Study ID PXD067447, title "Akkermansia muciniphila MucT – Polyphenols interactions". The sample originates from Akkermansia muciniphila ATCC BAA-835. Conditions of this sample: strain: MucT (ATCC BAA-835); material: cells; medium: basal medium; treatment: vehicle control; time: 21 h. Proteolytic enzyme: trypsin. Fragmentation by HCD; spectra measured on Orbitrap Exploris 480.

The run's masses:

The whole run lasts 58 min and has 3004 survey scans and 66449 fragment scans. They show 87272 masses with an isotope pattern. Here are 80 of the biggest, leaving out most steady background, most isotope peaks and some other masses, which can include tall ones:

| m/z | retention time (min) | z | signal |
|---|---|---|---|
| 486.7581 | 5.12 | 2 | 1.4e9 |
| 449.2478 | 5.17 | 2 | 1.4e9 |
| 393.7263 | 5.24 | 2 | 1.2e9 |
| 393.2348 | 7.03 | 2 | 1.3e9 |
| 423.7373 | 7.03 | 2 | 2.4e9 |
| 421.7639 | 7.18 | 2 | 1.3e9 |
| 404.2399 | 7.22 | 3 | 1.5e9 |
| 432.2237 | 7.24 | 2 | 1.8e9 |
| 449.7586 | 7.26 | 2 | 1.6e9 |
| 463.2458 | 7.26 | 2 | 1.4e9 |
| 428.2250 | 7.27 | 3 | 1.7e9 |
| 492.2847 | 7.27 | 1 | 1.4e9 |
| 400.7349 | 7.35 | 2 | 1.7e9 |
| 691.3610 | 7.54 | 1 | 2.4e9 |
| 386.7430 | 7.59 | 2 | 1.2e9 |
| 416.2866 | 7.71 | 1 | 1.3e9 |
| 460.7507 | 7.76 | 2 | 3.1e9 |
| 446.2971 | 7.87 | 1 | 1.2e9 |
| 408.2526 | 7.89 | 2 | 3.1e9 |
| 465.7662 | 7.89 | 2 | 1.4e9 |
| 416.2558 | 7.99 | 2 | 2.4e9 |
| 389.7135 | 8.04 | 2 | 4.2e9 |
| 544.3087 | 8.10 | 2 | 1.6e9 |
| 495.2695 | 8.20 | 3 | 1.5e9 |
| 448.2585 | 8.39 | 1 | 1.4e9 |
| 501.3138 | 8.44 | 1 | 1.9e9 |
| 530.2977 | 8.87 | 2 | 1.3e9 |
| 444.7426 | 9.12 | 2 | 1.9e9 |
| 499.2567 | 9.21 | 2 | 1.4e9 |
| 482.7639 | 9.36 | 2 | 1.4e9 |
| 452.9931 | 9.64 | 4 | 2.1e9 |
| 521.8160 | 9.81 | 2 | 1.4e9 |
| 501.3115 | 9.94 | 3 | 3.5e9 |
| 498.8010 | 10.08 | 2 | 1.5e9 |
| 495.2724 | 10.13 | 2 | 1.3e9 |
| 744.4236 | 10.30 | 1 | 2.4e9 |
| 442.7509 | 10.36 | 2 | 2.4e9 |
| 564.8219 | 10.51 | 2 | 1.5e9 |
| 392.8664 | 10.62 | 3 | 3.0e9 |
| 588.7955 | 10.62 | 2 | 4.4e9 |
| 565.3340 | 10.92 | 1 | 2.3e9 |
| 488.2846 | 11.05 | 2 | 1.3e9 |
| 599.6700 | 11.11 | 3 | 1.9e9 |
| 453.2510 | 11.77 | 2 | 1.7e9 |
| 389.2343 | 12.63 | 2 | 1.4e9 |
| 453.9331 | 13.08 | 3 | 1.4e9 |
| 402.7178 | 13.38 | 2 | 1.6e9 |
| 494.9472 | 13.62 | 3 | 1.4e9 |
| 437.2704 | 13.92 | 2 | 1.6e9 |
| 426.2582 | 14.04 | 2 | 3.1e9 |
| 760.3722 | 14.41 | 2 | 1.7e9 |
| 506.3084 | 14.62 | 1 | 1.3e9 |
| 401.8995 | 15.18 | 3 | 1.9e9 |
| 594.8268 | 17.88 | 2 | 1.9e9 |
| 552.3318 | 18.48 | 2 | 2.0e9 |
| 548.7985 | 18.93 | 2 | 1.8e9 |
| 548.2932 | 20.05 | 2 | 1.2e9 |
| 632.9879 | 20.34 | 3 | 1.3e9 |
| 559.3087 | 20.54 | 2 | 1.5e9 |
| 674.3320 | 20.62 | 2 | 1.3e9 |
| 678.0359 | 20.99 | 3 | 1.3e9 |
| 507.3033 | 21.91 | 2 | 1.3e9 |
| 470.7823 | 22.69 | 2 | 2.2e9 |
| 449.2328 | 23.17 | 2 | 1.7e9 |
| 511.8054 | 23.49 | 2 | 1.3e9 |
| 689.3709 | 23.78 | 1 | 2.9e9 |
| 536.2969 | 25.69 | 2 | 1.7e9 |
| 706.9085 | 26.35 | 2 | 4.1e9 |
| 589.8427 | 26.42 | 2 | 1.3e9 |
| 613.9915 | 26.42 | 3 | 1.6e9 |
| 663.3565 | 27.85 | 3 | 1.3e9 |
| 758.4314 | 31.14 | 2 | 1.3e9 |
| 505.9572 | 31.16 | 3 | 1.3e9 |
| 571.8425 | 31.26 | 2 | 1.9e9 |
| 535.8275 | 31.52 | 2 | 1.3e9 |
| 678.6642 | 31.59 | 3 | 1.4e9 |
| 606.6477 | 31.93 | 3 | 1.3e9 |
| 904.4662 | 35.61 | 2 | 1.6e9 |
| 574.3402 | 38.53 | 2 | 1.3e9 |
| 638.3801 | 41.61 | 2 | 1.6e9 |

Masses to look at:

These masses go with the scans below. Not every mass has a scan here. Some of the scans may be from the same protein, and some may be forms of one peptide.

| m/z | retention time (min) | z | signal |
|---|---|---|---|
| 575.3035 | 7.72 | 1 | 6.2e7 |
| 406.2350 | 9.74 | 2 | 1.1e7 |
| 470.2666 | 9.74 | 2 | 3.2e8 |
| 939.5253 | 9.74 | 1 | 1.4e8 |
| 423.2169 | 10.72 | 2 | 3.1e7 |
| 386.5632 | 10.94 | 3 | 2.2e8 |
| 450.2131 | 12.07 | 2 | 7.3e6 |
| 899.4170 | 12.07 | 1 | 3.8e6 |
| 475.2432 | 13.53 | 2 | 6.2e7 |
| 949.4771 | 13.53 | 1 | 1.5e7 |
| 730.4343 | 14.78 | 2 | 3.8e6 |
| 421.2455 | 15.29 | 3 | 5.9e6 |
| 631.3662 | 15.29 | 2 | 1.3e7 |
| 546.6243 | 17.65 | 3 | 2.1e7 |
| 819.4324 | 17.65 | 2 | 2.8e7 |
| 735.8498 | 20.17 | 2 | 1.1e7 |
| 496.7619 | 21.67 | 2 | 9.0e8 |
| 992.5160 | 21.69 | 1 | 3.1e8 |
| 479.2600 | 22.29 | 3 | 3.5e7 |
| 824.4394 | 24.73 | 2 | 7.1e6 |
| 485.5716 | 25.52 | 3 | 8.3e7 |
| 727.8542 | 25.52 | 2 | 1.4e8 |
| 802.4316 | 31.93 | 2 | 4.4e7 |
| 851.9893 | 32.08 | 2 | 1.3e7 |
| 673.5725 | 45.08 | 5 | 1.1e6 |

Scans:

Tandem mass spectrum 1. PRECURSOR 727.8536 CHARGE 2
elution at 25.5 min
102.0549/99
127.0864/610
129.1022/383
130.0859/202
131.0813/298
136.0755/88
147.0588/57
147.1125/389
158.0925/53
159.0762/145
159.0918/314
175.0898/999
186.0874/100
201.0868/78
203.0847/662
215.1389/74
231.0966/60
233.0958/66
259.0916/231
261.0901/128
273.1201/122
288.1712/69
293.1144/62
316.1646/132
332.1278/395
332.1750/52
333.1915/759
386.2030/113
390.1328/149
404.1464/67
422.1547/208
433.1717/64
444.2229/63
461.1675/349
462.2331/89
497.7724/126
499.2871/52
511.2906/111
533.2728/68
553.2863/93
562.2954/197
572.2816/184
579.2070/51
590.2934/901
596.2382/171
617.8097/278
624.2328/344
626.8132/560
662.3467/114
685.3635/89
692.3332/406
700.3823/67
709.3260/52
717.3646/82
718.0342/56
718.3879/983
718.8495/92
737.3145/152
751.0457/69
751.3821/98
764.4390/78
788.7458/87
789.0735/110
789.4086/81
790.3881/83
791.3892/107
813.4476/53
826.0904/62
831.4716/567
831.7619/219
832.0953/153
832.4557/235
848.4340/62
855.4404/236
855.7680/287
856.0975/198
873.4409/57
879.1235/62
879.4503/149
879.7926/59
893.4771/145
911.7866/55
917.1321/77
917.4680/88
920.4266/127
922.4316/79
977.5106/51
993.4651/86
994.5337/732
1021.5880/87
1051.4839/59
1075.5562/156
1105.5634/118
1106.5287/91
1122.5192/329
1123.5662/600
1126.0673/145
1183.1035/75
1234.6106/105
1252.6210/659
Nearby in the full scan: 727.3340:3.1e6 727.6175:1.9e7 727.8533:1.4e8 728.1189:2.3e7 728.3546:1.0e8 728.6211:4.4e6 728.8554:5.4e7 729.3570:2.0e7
Peptide matches: {"AMEEYIKGAEWK": "99%"}
Interpreted peaks: 175.0898 [a2], 718.3879 [y6], 590.2934 [y5], 333.1915 [y2], 994.5337 [y8], 203.0847 [b2], 1252.6210 [y10], 831.4716 [y7], 626.8132 [y10++], 692.3332 [y11++], 332.1278 [b3], 147.1125 [y1], 129.1022 [y1-H2O], 461.1675 [b4], 624.2328 [b5], 1122.5192 [b10], 159.0918 [immonium W], 617.8097 [y10-H2O++], 259.0916 [EE internal], 422.1547 [EEY internal], 130.0859 [y1-NH3], 562.2954 [y9++], 572.2816 [y5-H2O], 596.2382 [a5], 737.3145 [b6], 390.1328 [MEE internal], 316.1646 [y2-NH3], 261.0901 [ME internal], 497.7724 [y8++], 1105.5634 [y9-H2O], 386.2030 [KGAE internal], 1234.6106 [y10-H2O], 102.0549 [immonium E], 553.2863 [y9-H2O++], 718.8495 [precursor-H2O++], 462.2331 [y3], 136.0755 [immonium Y], 993.4651 [b9], 922.4316 [b8], 201.0868 [AE internal], 533.2728 [y4], 700.3823 [y6-H2O], 404.1464 [EEY-H2O internal], 233.0958 [ME-CO internal], 433.1717 [a4], 444.2229 [y3-H2O], 293.1144 [EY internal], 231.0966 [EE-CO internal], 709.3260 [a6], 977.5106 [y8-NH3]

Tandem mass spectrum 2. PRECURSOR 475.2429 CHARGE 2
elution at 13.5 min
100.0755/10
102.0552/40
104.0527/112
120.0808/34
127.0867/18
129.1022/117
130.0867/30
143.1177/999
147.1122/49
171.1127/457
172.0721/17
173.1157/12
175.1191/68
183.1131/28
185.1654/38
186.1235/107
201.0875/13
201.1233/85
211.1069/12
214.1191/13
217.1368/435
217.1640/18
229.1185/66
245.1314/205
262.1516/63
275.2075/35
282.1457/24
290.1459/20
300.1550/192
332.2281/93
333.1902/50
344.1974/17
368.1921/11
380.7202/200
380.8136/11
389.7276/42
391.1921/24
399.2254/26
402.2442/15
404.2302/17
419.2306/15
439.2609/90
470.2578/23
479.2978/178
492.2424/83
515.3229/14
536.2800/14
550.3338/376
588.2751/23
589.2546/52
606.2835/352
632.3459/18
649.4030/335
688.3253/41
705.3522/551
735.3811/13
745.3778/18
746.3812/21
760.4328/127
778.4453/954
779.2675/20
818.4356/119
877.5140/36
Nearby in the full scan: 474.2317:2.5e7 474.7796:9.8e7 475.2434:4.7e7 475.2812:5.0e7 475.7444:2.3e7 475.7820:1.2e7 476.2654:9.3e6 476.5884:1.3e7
Peptide matches: {"MLVNTTDR": "99%"}
Interpreted peaks: 705.3522 [y6], 217.1368 [a2], 606.2835 [y5], 245.1314 [b2], 818.4356 [y7], 104.0527 [immonium M], 492.2424 [y4], 175.1191 [y1], 589.2546 [y5-NH3], 688.3253 [y6-NH3], 391.1921 [y3], 588.2751 [y5-H2O], 290.1459 [y2], 344.1974 [b3]
Probably co-isolated: AVEVAFGKK, 2+, precursor 474.78. Ions: 147.1122 [y1], 171.1127 [b2], 275.2075 [y2], 300.1550 [b3], 332.2281 [y3], 399.2254 [b4], 470.2578 [b5], 479.2978 [y4], 550.3338 [y5], 649.4030 [y6], 778.4453 [y7], 877.5140 [y8]

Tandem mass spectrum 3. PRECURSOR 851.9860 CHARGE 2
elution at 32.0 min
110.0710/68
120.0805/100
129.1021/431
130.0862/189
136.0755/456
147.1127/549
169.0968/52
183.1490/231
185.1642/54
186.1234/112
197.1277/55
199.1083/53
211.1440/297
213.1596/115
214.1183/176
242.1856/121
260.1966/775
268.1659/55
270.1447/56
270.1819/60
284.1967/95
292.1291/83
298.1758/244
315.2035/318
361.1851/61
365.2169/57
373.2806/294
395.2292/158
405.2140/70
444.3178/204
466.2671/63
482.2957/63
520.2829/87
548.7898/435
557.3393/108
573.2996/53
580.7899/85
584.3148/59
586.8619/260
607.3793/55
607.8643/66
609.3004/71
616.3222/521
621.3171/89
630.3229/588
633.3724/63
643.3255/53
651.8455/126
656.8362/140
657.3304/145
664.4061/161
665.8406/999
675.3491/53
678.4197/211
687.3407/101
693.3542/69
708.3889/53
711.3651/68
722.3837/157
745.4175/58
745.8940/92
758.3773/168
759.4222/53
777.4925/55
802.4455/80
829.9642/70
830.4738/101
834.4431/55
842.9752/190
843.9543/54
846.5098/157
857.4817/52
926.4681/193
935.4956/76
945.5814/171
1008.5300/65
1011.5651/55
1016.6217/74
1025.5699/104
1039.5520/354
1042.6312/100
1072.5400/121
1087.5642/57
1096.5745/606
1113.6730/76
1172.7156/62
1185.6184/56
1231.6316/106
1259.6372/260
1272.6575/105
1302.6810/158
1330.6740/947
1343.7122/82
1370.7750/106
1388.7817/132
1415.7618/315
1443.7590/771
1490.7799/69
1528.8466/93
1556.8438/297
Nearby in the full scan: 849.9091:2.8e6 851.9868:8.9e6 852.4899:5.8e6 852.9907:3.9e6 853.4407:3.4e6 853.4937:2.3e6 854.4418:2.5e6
Peptide matches: {"VNTTDRAPALGYAILK": "90%"}
Interpreted peaks: 665.8406 [b13++], 1330.6740 [b13], 260.1966 [y2], 1443.7590 [b14], 1096.5745 [b11], 630.3229 [b12++], 147.1127 [y1], 136.0755 [immonium Y], 548.7898 [b11++], 129.1021 [y1-H2O], 1039.5520 [b10], 1415.7618 [a14], 1556.8438 [b15], 373.2806 [y3], 586.8619 [y11++], 1259.6372 [b12], 444.3178 [y4], 926.4681 [b9], 842.9752 [precursor-H2O++], 130.0862 [y1-NH3], 214.1183 [b2], 945.5814 [y9], 758.3773 [b7], 664.4061 [y6], 1302.6810 [a13], 722.3837 [b14++], 657.3304 [b13-NH3++], 656.8362 [b13-H2O++], 1388.7817 [y13], 242.1856 [y2-H2O], 186.1234 [a2], 1370.7750 [y13-H2O], 687.3407 [b6], 1528.8466 [a15], 621.3171 [b12-H2O++], 520.2829 [b10++], 292.1291 [GYA internal], 802.4455 [y15++], 1016.6217 [y10], 405.2140 [ALGY internal], 1172.7156 [y11], 745.4175 [y14++], 777.4925 [y7], 607.3793 [y5], 573.2996 [PALGYA internal], 169.0968 [AP internal]

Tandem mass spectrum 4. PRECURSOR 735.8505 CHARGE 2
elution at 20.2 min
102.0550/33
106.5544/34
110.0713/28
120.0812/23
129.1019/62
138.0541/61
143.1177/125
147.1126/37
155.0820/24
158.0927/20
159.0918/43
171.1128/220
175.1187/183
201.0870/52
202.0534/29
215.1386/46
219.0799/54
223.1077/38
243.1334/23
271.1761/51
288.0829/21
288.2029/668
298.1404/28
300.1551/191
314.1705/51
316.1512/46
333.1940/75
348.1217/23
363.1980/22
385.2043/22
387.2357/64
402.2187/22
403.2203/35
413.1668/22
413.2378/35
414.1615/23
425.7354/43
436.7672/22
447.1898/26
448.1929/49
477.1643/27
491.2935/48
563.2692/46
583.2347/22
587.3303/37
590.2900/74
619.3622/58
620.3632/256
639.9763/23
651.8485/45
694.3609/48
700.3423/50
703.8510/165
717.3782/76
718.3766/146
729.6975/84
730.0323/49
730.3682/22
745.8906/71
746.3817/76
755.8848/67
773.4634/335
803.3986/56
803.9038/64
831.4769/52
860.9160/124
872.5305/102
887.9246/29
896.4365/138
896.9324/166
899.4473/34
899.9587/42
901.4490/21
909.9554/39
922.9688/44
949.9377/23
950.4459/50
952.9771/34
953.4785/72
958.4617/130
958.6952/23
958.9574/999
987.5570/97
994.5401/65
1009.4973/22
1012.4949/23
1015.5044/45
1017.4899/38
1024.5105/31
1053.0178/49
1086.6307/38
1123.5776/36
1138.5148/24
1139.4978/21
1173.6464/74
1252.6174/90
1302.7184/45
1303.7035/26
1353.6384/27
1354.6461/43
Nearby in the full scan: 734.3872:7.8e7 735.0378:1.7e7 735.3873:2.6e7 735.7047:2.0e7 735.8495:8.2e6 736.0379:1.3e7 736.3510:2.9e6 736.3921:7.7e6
Relative to scan 1, the neutral mass is about 15.99 Da heavier. Shared peaks include scan 1's y1, y2, y5, y6, y7, y8 and y10. Shifted by that mass, divided by the ion's charge: scan 1's b2 to 219.0799, b3 to 348.1217, b4 to 477.1643, b10 to 1138.5148, y11++ to 700.3423.
Peptide matches: {"AM[+15.9949]EEYIKGAEWK": "90%"}
Interpreted peaks: 703.8510 [precursor-CH4SO++], 718.3766 [y6], 1252.6174 [y10], 333.1940 [y2], 590.2900 [y5], 994.5401 [y8], 129.1019 [y1-H2O], 219.0799 [b2], 831.4769 [y7], 700.3423 [y11++], 159.0918 [immonium W], 147.1126 [y1], 1123.5776 [y9], 102.0550 [immonium E], 477.1643 [b4], 155.0820 [b2-CH4SO], 1138.5148 [b10], 348.1217 [b3], 413.1668 [b4-CH4SO]

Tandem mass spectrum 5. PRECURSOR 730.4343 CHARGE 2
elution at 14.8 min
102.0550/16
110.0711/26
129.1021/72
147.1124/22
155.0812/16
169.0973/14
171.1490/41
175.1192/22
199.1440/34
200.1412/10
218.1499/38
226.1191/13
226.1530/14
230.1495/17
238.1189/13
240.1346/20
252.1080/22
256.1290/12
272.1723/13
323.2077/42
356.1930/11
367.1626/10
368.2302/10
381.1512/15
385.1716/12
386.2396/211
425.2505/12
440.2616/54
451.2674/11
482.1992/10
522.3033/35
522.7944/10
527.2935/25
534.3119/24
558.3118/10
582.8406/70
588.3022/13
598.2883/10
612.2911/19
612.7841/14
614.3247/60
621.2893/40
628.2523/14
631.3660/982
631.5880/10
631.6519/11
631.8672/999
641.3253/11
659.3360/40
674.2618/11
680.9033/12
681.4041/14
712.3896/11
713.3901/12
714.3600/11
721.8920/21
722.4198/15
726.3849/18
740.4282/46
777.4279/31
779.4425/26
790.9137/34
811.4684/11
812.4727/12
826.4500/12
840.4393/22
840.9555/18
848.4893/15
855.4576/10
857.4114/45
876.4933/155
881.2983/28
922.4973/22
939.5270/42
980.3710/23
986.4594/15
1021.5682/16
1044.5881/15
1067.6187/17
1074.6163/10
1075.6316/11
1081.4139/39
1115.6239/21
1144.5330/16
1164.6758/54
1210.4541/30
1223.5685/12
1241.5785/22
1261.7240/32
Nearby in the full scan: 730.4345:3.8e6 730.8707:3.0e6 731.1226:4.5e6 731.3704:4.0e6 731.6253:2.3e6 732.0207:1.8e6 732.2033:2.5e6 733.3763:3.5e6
Peptide matches: {"VVPPKGAAPSAVPAAK": "99%"}
Interpreted peaks: 631.8672 [y14++ 13C], 631.3660 [y14++], 386.2396 [y4], 129.1021 [y1-H2O], 582.8406 [y13++], 1164.6758 [y13], 740.4282 [y8], 323.2077 [PPK internal], 939.5270 [y11], 171.1490 [a2], 218.1499 [y2], 522.3033 [PPKGAA internal], 199.1440 [b2], 1261.7240 [y14], 534.3119 [y12++], 922.4973 [y11-NH3], 147.1124 [y1], 240.1346 [AAP internal], 1067.6187 [y12], 722.4198 [y8-H2O], 681.4041 [y15++ 13C], 238.1189 [APS-H2O internal], 425.2505 [PKGAA internal], 680.9033 [y15++], 256.1290 [APS internal], 812.4727 [y9 13C], 811.4684 [y9], 451.2674 [PPKGA internal], 368.2302 [y4-H2O], 200.1412 [y2-H2O]

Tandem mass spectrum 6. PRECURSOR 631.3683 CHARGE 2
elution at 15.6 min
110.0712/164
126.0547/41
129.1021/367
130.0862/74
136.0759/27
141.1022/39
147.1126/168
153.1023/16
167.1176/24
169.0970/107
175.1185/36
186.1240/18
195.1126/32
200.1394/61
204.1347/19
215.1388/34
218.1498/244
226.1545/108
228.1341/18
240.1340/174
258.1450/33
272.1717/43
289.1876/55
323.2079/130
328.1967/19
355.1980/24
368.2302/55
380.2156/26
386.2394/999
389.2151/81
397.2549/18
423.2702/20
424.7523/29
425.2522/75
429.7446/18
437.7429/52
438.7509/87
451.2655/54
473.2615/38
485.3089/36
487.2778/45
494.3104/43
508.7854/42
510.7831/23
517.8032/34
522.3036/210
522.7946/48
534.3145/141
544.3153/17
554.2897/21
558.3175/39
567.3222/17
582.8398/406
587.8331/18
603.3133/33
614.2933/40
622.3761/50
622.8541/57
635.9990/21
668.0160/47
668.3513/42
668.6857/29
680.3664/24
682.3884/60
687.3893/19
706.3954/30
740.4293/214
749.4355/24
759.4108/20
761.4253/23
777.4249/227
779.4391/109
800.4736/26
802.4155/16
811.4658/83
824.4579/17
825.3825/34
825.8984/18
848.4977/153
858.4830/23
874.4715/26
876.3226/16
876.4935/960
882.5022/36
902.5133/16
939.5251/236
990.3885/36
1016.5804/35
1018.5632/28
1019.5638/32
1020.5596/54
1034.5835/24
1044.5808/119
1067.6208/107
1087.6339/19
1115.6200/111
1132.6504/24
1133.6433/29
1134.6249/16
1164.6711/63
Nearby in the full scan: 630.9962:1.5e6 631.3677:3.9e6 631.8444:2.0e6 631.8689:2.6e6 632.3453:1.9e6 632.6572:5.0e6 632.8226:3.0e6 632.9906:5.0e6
Relative to scan 5, the neutral mass is about 198.13 Da lighter. Shared peaks include that scan's y4, y8, y9, y11, y12, y12++, y13 and y13++.
Peptide matches: {"PPKGAAPSAVPAAK": "99%"}
Interpreted peaks: 386.2394 [y4], 876.4935 [b10], 582.8398 [y13++], 129.1021 [y1-H2O], 218.1498 [y2], 939.5251 [y11], 777.4249 [b9], 740.4293 [y8], 522.3036 [b6], 240.1340 [AAP internal], 147.1126 [y1], 848.4977 [a10], 534.3145 [y12++], 323.2079 [b3], 1044.5808 [b12], 1115.6200 [b13], 226.1545 [PK internal], 1067.6208 [y12], 169.0970 [AP internal], 438.7509 [b10++], 811.4658 [y9], 389.2151 [b9++], 425.2522 [PKGAA internal], 130.0862 [y1-NH3], 1164.6711 [y13], 200.1394 [y2-H2O], 622.8541 [precursor-NH3++], 289.1876 [y3], 368.2302 [y4-H2O], 451.2655 [b5], 522.7946 [b12++], 487.2778 [b11++], 494.3104 [a6], 558.3175 [b13++], 141.1022 [AP-CO internal], 485.3089 [y5], 882.5022 [y10], 258.1450 [SAV internal], 195.1126 [b2], 167.1176 [a2], 355.1980 [PSAV internal], 858.4830 [b10-H2O], 423.2702 [a5], 759.4108 [b9-H2O], 328.1967 [KGAA internal], 429.7446 [b10-H2O++], 186.1240 [KG internal]

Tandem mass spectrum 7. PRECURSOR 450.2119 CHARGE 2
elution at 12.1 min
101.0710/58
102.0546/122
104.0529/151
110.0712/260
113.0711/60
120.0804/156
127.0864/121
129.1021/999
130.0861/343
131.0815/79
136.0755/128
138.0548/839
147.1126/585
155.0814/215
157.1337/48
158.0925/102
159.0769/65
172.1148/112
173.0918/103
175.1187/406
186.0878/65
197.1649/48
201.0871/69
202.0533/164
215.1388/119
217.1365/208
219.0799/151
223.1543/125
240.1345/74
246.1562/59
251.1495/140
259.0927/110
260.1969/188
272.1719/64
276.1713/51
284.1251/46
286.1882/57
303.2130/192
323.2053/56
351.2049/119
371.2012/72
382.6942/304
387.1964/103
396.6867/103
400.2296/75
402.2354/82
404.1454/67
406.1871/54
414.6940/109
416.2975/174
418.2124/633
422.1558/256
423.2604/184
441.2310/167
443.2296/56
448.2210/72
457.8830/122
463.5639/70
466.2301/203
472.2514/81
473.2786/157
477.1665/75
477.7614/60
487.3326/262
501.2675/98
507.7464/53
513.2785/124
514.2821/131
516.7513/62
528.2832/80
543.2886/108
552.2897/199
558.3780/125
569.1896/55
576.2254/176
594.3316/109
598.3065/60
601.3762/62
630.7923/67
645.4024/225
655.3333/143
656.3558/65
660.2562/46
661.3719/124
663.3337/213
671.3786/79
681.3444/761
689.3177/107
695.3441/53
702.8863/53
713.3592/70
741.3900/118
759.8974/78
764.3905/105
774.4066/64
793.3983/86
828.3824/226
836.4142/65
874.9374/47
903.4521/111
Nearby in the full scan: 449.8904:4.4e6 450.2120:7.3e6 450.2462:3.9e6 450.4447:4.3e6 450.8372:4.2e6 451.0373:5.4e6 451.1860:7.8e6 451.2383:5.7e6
Against scan 4, the neutral mass is about 571.28 Da lighter. Recurring here: that scan's b2, b4 and y1. Shifted by that mass, divided by the ion's charge: scan 4's y7 to 260.1969 (y2 here), y8 to 423.2604 (y3 here), y10 to 681.3444 (y5 here), y11++ to 414.6940 (y6++ here).
Peptide matches: {"AM[+15.9949]EEYIK": "99%"}
Interpreted peaks: 129.1021 [y1-H2O], 681.3444 [y5], 418.2124 [precursor-CH4SO++], 147.1126 [y1], 130.0861 [y1-NH3], 382.6942 [y6-CH4SO++], 422.1558 [EEY internal], 828.3824 [y6], 155.0814 [b2-CH4SO], 663.3337 [y5-H2O], 260.1969 [y2], 423.2604 [y3], 219.0799 [b2], 104.0529 [immonium M], 136.0755 [immonium Y], 102.0546 [immonium E], 414.6940 [y6++], 689.3177 [b6-CH4SO], 477.1665 [b4], 404.1454 [EEY-H2O internal], 569.1896 [M[+15.9949]EEY internal], 284.1251 [b3-CH4SO]

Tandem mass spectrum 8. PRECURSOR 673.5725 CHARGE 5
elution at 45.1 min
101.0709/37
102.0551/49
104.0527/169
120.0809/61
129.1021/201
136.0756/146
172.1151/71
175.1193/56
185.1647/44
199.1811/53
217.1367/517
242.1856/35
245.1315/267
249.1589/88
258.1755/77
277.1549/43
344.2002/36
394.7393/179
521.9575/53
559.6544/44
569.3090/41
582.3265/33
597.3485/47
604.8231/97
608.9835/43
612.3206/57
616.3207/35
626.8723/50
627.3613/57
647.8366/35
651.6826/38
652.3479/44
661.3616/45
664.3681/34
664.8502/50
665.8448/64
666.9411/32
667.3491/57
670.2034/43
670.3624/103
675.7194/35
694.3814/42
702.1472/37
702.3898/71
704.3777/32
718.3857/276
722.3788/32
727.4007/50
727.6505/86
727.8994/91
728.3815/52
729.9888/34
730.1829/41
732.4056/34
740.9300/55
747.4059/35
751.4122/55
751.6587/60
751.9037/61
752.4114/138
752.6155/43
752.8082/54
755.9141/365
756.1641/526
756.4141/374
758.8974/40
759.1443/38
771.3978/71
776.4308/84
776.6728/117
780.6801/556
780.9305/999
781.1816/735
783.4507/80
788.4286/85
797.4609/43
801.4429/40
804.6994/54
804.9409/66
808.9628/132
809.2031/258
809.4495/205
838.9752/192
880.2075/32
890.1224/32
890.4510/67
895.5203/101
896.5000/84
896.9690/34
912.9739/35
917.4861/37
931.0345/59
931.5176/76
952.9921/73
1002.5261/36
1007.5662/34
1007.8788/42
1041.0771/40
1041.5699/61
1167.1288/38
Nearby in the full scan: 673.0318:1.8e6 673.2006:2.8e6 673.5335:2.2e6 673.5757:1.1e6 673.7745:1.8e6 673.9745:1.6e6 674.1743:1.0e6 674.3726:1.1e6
Compared with scan 2, the neutral mass is about 2414.35 Da heavier. Shared peaks include that scan's b2, b3 and y1.
Peptide matches: {"MLVNTTDRAPALGYAILKNLAYADGLRVSTR": "90%"}
Interpreted peaks: 217.1367 [a2], 718.3857 [y13++], 245.1315 [b2], 838.9752 [y15++], 394.7393 [y7++], 104.0527 [immonium M], 136.0756 [immonium Y], 895.5203 [y16++], 604.8231 [y11++], 1041.5699 [y19++ 13C], 931.0345 [y17++], 175.1193 [y1], 521.9575 [y14+++], 597.3485 [y16+++], 661.3616 [y12++], 559.6544 [y15+++], 694.3814 [y19+++], 569.3090 [y10++], 1041.0771 [y19++], 344.2002 [b3]

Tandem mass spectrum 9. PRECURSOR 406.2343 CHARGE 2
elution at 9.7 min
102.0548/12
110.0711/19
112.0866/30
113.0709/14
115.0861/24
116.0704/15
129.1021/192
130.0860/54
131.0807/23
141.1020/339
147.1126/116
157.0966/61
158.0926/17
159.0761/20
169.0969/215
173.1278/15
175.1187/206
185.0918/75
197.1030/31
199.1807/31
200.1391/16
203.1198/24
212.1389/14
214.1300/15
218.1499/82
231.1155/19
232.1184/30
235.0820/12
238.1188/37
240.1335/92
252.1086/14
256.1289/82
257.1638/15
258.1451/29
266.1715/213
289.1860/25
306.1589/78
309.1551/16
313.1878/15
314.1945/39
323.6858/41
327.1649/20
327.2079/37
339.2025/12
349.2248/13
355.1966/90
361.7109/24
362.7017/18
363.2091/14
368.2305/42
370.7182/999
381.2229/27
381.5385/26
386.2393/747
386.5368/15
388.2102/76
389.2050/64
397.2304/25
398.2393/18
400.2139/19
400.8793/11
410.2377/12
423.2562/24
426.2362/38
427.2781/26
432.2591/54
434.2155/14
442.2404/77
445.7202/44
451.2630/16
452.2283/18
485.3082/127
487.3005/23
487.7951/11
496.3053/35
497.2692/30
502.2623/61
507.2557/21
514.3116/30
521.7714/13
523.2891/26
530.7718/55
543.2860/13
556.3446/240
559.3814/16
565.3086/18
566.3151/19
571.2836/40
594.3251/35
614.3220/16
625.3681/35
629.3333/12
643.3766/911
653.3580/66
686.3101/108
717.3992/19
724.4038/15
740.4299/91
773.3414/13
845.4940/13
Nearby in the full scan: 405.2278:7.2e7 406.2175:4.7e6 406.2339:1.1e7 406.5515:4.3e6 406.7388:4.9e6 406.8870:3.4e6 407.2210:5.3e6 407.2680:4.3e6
Relative to scan 6, the neutral mass is about 450.27 Da lighter. Shared peaks include that scan's y1, y2, y3, y4, y5 and y8. Shifted by that mass: scan 6's b9 to 327.1649 (b4 here), b10 to 426.2362 (b5 here), b12 to 594.3251 (b7 here).
Peptide matches: {"APSAVPAAK": "90%"}
Interpreted peaks: 370.7182 [y8++], 643.3766 [y7], 386.2393 [y4], 141.1020 [a2], 556.3446 [y6], 169.0969 [b2], 129.1021 [y1-H2O], 485.3082 [y5], 147.1126 [y1], 240.1335 [PAA internal], 740.4299 [y8], 355.1966 [PSAV internal], 218.1499 [y2], 256.1289 [b3], 185.0918 [PS internal], 157.0966 [PS-CO internal], 130.0860 [y1-NH3], 368.2305 [y4-H2O], 426.2362 [b5], 238.1188 [b3-H2O], 625.3681 [y7-H2O], 594.3251 [b7], 258.1451 [SAV internal], 523.2891 [b6], 397.2304 [precursor-H2O++], 289.1860 [y3], 361.7109 [y8-H2O++], 131.0807 [SA-CO internal], 159.0761 [SA internal], 327.1649 [b4], 398.2393 [a5], 200.1391 [y2-H2O], 309.1551 [b4-H2O], 313.1878 [y7-H2O++], 339.2025 [AVPA internal]

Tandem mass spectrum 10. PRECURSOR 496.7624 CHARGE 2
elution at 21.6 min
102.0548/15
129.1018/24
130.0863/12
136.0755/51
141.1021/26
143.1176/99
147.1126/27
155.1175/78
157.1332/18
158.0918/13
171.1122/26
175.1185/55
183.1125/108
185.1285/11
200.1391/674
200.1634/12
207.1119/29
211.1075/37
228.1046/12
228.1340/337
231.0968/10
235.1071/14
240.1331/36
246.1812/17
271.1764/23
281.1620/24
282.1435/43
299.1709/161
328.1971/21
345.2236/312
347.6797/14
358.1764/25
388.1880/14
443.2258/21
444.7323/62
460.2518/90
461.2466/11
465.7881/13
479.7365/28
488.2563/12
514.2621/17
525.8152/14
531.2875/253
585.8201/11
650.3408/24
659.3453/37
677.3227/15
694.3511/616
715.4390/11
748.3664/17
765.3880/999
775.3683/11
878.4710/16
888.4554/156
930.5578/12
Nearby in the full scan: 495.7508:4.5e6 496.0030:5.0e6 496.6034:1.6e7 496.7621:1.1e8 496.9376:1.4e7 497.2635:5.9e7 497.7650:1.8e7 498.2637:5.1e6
Peptide matches: {"NLAYADGLR": "99%"}
Interpreted peaks: 765.3880 [y7], 200.1391 [a2], 694.3511 [y6], 228.1340 [b2], 345.2236 [y3], 531.2875 [y5], 299.1709 [b3], 143.1176 [GL-CO internal], 460.2518 [y4], 175.1185 [y1], 136.0755 [immonium Y], 282.1435 [b3-NH3], 211.1075 [b2-NH3], 207.1119 [AY-CO internal], 171.1122 [GL internal], 281.1620 [b3-H2O], 271.1764 [a3], 443.2258 [y4-NH3], 328.1971 [y3-NH3], 157.1332 [LA-CO internal], 514.2621 [y5-NH3], 748.3664 [y7-NH3], 878.4710 [y8], 677.3227 [y6-NH3], 347.6797 [y6++], 235.1071 [AY internal], 158.0918 [y1-NH3], 185.1285 [LA internal]

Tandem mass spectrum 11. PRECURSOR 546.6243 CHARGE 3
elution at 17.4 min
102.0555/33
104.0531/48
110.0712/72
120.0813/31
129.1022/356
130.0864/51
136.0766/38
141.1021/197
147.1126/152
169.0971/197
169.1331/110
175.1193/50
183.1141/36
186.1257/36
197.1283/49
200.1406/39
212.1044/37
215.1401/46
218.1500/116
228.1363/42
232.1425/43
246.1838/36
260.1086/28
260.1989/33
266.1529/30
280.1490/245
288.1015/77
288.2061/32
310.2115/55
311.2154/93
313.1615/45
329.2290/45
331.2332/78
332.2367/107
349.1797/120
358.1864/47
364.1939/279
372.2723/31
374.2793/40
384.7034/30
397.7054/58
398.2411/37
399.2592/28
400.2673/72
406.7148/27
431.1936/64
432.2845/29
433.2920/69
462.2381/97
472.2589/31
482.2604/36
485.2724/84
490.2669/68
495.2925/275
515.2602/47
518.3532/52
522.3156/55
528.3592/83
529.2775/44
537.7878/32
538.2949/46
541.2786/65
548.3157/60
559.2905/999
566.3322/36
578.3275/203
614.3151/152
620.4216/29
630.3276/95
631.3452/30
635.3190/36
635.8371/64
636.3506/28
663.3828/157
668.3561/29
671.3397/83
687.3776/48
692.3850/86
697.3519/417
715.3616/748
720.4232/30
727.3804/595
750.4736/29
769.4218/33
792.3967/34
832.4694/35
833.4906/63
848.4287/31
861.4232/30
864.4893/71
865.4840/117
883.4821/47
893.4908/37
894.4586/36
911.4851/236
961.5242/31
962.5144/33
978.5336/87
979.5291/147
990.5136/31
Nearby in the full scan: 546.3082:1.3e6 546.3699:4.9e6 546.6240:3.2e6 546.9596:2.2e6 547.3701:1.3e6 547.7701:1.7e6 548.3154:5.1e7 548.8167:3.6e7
Peptide matches: {"KADGLETPVPAPPAM[+15.9949]K": "99%"}
Interpreted peaks: 559.2905 [y5], 715.3616 [b7], 727.3804 [y7], 697.3519 [b7-H2O], 129.1022 [y1-H2O], 364.1939 [y7++], 495.2925 [y5-CH4SO], 280.1490 [y5++], 911.4851 [b9], 169.0971 [PA internal], 141.1021 [PA-CO internal], 663.3828 [y7-CH4SO], 147.1126 [y1], 614.3151 [b6], 349.1797 [b7-H2O++], 169.1331 [PV-CO internal], 462.2381 [y4], 630.3276 [y6], 485.2724 [b5], 397.7054 [b8-H2O++], 130.0864 [y1-NH3], 197.1283 [PV internal], 104.0531 [immonium M], 883.4821 [a9], 358.1864 [b7++], 200.1406 [b2], 398.2411 [y4-CH4SO], 183.1141 [b2-NH3], 894.4586 [b9-NH3], 566.3322 [y6-CH4SO], 102.0555 [immonium E], 406.7148 [b8++]

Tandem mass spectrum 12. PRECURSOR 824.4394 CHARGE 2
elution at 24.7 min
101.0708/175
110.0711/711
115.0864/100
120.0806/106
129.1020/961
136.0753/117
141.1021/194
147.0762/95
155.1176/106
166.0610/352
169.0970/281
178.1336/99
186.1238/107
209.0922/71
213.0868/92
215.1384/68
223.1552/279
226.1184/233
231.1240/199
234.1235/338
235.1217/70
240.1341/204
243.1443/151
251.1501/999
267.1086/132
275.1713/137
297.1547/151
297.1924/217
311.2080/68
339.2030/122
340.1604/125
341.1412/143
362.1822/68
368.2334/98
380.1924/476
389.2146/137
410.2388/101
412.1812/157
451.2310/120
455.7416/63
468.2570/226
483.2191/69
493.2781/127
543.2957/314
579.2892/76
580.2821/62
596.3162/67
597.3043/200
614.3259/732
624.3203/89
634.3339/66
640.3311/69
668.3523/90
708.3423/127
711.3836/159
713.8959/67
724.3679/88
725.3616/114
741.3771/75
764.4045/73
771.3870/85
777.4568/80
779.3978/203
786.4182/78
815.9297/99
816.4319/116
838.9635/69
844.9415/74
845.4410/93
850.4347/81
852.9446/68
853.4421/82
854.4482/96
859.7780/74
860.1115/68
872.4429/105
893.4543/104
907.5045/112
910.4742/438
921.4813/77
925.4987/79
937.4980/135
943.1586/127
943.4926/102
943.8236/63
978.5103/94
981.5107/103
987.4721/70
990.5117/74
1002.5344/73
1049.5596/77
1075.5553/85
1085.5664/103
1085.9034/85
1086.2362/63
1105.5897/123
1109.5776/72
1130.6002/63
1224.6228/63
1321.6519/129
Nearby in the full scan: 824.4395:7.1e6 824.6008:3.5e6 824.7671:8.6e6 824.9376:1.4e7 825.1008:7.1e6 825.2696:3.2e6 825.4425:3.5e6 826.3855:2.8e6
Peptide matches: unidentified

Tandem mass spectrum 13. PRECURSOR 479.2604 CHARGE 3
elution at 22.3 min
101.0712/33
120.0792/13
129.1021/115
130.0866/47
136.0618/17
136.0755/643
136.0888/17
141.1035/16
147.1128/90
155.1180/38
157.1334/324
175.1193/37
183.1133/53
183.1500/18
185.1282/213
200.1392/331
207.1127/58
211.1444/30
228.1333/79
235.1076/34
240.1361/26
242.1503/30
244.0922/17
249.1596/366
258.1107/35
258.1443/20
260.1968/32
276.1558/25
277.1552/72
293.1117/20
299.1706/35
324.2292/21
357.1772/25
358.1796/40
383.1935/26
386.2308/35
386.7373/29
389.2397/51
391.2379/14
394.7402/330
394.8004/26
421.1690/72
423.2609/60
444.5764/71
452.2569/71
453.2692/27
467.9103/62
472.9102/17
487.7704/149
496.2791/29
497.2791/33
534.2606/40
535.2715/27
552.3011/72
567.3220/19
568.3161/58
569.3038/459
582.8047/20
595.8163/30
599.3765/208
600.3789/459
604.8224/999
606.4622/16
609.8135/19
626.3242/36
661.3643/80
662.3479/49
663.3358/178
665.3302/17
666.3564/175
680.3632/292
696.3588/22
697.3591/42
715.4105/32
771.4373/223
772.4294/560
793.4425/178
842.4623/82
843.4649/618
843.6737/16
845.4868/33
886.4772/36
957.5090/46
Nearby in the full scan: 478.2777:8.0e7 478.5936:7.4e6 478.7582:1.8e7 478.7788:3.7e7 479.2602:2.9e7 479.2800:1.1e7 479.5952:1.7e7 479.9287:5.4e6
Relative to scan 10, this peptide measures about 443.25 Da heavier. The peaks in common include scan 10's b2, b3 and y1. Moved by the same mass, divided by the ion's charge: that scan's y6++ to 569.3038 (y10++ here).
Peptide matches: {"NLAYADGLRVSTR": "99%"}
Interpreted peaks: 604.8224 [y11++], 136.0755 [immonium Y], 569.3038 [y10++], 200.1392 [a2], 394.7402 [y7++], 771.4373 [y7-NH3], 487.7704 [y9++], 661.3643 [y12++], 228.1333 [b2], 421.1690 [AYAD internal], 452.2569 [y8++], 957.5090 [y9-NH3], 175.1193 [y1], 886.4772 [y8-NH3], 299.1706 [b3], 386.2308 [y7-NH3++], 595.8163 [y11-H2O++], 244.0922 [ADG internal]
Probably co-isolated: IAGDPLLEK, 2+, precursor 478.28. Ions: 147.1128 [y1], 185.1282 [b2], 242.1503 [b3], 276.1558 [y2], 357.1772 [b4], 389.2397 [y3], 599.3765 [y5], 842.4623 [y8]

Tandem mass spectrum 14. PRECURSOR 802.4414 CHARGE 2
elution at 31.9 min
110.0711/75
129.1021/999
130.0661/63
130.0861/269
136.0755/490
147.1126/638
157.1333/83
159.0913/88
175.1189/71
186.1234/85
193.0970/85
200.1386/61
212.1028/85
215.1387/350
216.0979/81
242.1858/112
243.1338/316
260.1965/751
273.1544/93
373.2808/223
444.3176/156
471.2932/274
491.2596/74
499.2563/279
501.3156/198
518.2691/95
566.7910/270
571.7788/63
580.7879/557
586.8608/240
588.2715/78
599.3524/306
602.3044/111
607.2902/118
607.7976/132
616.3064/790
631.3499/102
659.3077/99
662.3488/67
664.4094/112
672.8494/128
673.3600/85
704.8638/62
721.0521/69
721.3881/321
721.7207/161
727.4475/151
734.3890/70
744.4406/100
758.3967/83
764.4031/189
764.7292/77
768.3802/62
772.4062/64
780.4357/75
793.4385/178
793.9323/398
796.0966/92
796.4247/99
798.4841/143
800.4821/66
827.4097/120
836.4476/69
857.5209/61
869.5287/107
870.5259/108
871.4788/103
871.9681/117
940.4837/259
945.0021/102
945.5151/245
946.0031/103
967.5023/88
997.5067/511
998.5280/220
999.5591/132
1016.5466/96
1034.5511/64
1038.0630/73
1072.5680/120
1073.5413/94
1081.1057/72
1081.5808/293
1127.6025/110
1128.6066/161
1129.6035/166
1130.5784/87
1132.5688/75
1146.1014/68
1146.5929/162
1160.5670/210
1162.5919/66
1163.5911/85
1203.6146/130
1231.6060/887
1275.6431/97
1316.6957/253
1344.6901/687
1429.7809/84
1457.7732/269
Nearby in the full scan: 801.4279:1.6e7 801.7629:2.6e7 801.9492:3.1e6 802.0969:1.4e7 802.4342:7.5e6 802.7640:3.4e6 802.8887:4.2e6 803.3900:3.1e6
Relative to scan 3, this peptide measures about 99.09 Da lighter. The peaks in common include that scan's y1, y2, y3, y4 and y11++. Moved by the same mass, divided by the ion's charge: scan 3's b10 to 940.4837 (b9 here), b11 to 997.5067 (b10 here), b11++ to 499.2563 (b10++ here), b12 to 1160.5670 (b11 here), b12++ to 580.7879 (b11++ here).
Peptide matches: {"NTTDRAPALGYAILK": "99%"}
Interpreted peaks: 129.1021 [y1-H2O], 1231.6060 [b12], 616.3064 [b12++], 260.1965 [y2], 1344.6901 [b13], 147.1126 [y1], 580.7879 [b11++], 997.5067 [b10], 136.0755 [immonium Y], 793.9323 [precursor-NH3++], 499.2563 [b10++], 130.0861 [y1-NH3], 1457.7732 [b14], 940.4837 [b9], 1316.6957 [a13], 586.8608 [y11++], 373.2808 [y3], 1160.5670 [b11], 793.4385 [precursor-H2O++], 444.3176 [y4], 607.7976 [b12-NH3++], 1203.6146 [a12], 672.8494 [b13++], 242.1858 [y2-H2O], 659.3077 [b6], 1429.7809 [a14], 216.0979 [b2], 588.2715 [b5], 1132.5688 [a11], 571.7788 [b11-H2O++]

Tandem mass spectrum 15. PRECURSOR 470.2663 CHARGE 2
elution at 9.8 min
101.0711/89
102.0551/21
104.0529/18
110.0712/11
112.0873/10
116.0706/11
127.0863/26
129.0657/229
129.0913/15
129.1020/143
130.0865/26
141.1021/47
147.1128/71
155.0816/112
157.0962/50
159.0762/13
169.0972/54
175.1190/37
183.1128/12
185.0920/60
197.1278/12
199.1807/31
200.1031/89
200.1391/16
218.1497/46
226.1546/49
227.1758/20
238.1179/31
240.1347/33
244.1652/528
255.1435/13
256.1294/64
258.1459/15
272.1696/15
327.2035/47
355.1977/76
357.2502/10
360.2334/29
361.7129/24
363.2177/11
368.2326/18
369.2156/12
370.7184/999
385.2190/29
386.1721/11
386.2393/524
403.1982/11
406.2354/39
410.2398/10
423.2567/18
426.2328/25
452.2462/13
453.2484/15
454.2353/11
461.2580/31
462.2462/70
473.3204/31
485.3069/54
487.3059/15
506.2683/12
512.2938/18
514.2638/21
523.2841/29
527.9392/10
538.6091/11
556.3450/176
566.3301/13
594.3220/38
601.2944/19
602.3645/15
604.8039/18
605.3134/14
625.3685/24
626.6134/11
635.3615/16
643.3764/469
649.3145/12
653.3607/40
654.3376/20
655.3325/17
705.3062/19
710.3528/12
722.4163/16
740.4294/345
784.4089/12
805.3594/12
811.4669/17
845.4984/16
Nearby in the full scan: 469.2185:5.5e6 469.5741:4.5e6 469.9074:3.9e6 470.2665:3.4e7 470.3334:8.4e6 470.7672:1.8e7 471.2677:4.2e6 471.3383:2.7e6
Against scan 9, this peptide measures about 128.06 Da heavier. The two peak together, so the shorter may have broken off the longer in the ion source. The peaks in common include that scan's y1, y2, y4, y5, y6, y7, y8 and y8++.
Peptide matches: {"GAAPSAVPAAK": "99%"}
Interpreted peaks: 370.7184 [y8++], 386.2393 [y4], 643.3764 [y7], 740.4294 [y8], 129.0657 [b2], 556.3450 [y6], 129.1020 [y1-H2O], 200.1031 [b3], 101.0711 [a2], 355.1977 [PSAV internal], 147.1128 [y1], 256.1294 [APS internal], 185.0920 [PS internal], 169.0972 [AP internal], 485.3069 [y5], 157.0962 [PS-CO internal], 141.1021 [AP-CO internal], 218.1497 [y2], 406.2354 [y9++], 240.1347 [AAP internal], 238.1179 [APS-H2O internal], 461.2580 [precursor-H2O++], 523.2841 [PSAVPA internal], 130.0865 [y1-NH3], 625.3685 [y7-H2O], 361.7129 [y8-H2O++], 811.4669 [y9], 722.4163 [y8-H2O], 200.1391 [y2-H2O], 258.1459 [SAV internal], 159.0762 [SA internal], 197.1278 [VP internal], 369.2156 [y4-NH3]
Probably co-isolated: REVESCTELGRK, 3+, precursor 469.57. Ions: 360.2334 [y3], 385.2190 [b3], 473.3204 [y4], 514.2638 [b4], 601.2944 [b5], 602.3645 [y5]

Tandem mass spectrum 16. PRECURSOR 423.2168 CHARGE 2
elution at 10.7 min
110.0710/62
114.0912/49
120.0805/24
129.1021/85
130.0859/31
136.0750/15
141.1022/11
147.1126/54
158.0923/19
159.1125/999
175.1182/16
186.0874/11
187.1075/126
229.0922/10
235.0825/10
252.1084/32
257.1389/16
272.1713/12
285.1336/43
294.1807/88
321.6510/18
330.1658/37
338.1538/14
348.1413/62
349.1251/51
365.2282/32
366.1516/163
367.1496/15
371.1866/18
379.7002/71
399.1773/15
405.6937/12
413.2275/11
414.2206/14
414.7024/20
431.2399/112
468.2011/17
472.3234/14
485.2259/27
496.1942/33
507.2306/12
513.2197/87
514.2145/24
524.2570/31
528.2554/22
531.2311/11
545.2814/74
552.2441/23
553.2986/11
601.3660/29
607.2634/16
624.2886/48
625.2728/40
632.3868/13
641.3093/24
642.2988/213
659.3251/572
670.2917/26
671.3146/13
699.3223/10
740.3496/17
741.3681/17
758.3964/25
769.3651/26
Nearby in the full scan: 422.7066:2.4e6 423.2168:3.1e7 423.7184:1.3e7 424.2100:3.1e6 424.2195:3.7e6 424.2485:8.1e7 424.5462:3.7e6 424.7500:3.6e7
Peptide matches: {"SVNNHFK": "99%"}
Interpreted peaks: 159.1125 [a2], 659.3251 [y5], 642.2988 [y5-NH3], 366.1516 [NNH internal], 187.1075 [b2], 431.2399 [y3], 294.1807 [y2], 513.2197 [NNHF internal], 129.1021 [y1-H2O], 545.2814 [y4], 379.7002 [y6++], 110.0710 [immonium H], 147.1126 [y1], 285.1336 [HF internal], 330.1658 [y5++], 252.1084 [NH internal], 130.0859 [y1-NH3], 758.3964 [y6], 120.0805 [immonium F], 528.2554 [y4-NH3], 414.7024 [precursor-NH3++], 321.6510 [y5-NH3++], 371.1866 [y6-NH3++], 741.3681 [y6-NH3], 257.1389 [HF-CO internal], 399.1773 [NHF internal], 413.2275 [y3-H2O], 699.3223 [b6], 229.0922 [NN internal]

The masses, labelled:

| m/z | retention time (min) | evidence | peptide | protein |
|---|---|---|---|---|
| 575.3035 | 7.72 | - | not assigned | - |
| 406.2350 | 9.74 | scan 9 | APSAVPAAK | Uncharacterized protein (B2UM31) |
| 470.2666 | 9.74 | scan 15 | GAAPSAVPAAK | Uncharacterized protein (B2UM31) |
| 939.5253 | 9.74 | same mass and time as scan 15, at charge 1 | GAAPSAVPAAK | Uncharacterized protein (B2UM31) |
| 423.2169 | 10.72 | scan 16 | SVNNHFK | Uncharacterized protein (B2UM31) |
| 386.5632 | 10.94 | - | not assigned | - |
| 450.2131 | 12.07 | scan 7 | AM[+15.9949]EEYIK | Uncharacterized protein (B2UM31) |
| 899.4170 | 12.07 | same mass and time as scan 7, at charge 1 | AM[+15.9949]EEYIK | Uncharacterized protein (B2UM31) |
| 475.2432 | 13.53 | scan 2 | MLVNTTDR | Uncharacterized protein (B2UM31) |
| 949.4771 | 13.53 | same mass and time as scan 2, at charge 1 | MLVNTTDR | Uncharacterized protein (B2UM31) |
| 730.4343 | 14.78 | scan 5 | VVPPKGAAPSAVPAAK | Uncharacterized protein (B2UM31) |
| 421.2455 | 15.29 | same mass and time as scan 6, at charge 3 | PPKGAAPSAVPAAK | Uncharacterized protein (B2UM31) |
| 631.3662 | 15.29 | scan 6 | PPKGAAPSAVPAAK | Uncharacterized protein (B2UM31) |
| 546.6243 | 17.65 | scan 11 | KADGLETPVPAPPAM[+15.9949]K | Uncharacterized protein (B2UM31) |
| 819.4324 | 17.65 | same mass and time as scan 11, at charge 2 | KADGLETPVPAPPAM[+15.9949]K | Uncharacterized protein (B2UM31) |
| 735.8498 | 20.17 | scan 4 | AM[+15.9949]EEYIKGAEWK | Uncharacterized protein (B2UM31) |
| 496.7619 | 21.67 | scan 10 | NLAYADGLR | Uncharacterized protein (B2UM31) |
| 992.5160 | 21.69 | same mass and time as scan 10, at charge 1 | NLAYADGLR | Uncharacterized protein (B2UM31) |
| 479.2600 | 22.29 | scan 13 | NLAYADGLRVSTR | Uncharacterized protein (B2UM31) |
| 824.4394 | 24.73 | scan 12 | not assigned | - |
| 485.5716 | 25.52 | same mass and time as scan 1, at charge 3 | AMEEYIKGAEWK | Uncharacterized protein (B2UM31) |
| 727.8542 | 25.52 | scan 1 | AMEEYIKGAEWK | Uncharacterized protein (B2UM31) |
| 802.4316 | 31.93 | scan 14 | NTTDRAPALGYAILK | Uncharacterized protein (B2UM31) |
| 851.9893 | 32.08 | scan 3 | VNTTDRAPALGYAILK | Uncharacterized protein (B2UM31) |
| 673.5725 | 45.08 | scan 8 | MLVNTTDRAPALGYAILKNLAYADGLRVSTR | Uncharacterized protein (B2UM31) |

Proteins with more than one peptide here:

- Scans 1, 2, 3, 4, 5, 6, 7, 8, 9, 10, 11, 13, 14, 15 and 16: 14 peptides of Uncharacterized protein (Amuc_1656, B2UM31). These scans cover residues 88-99, 143-196 and 198-213 of its 263 residues.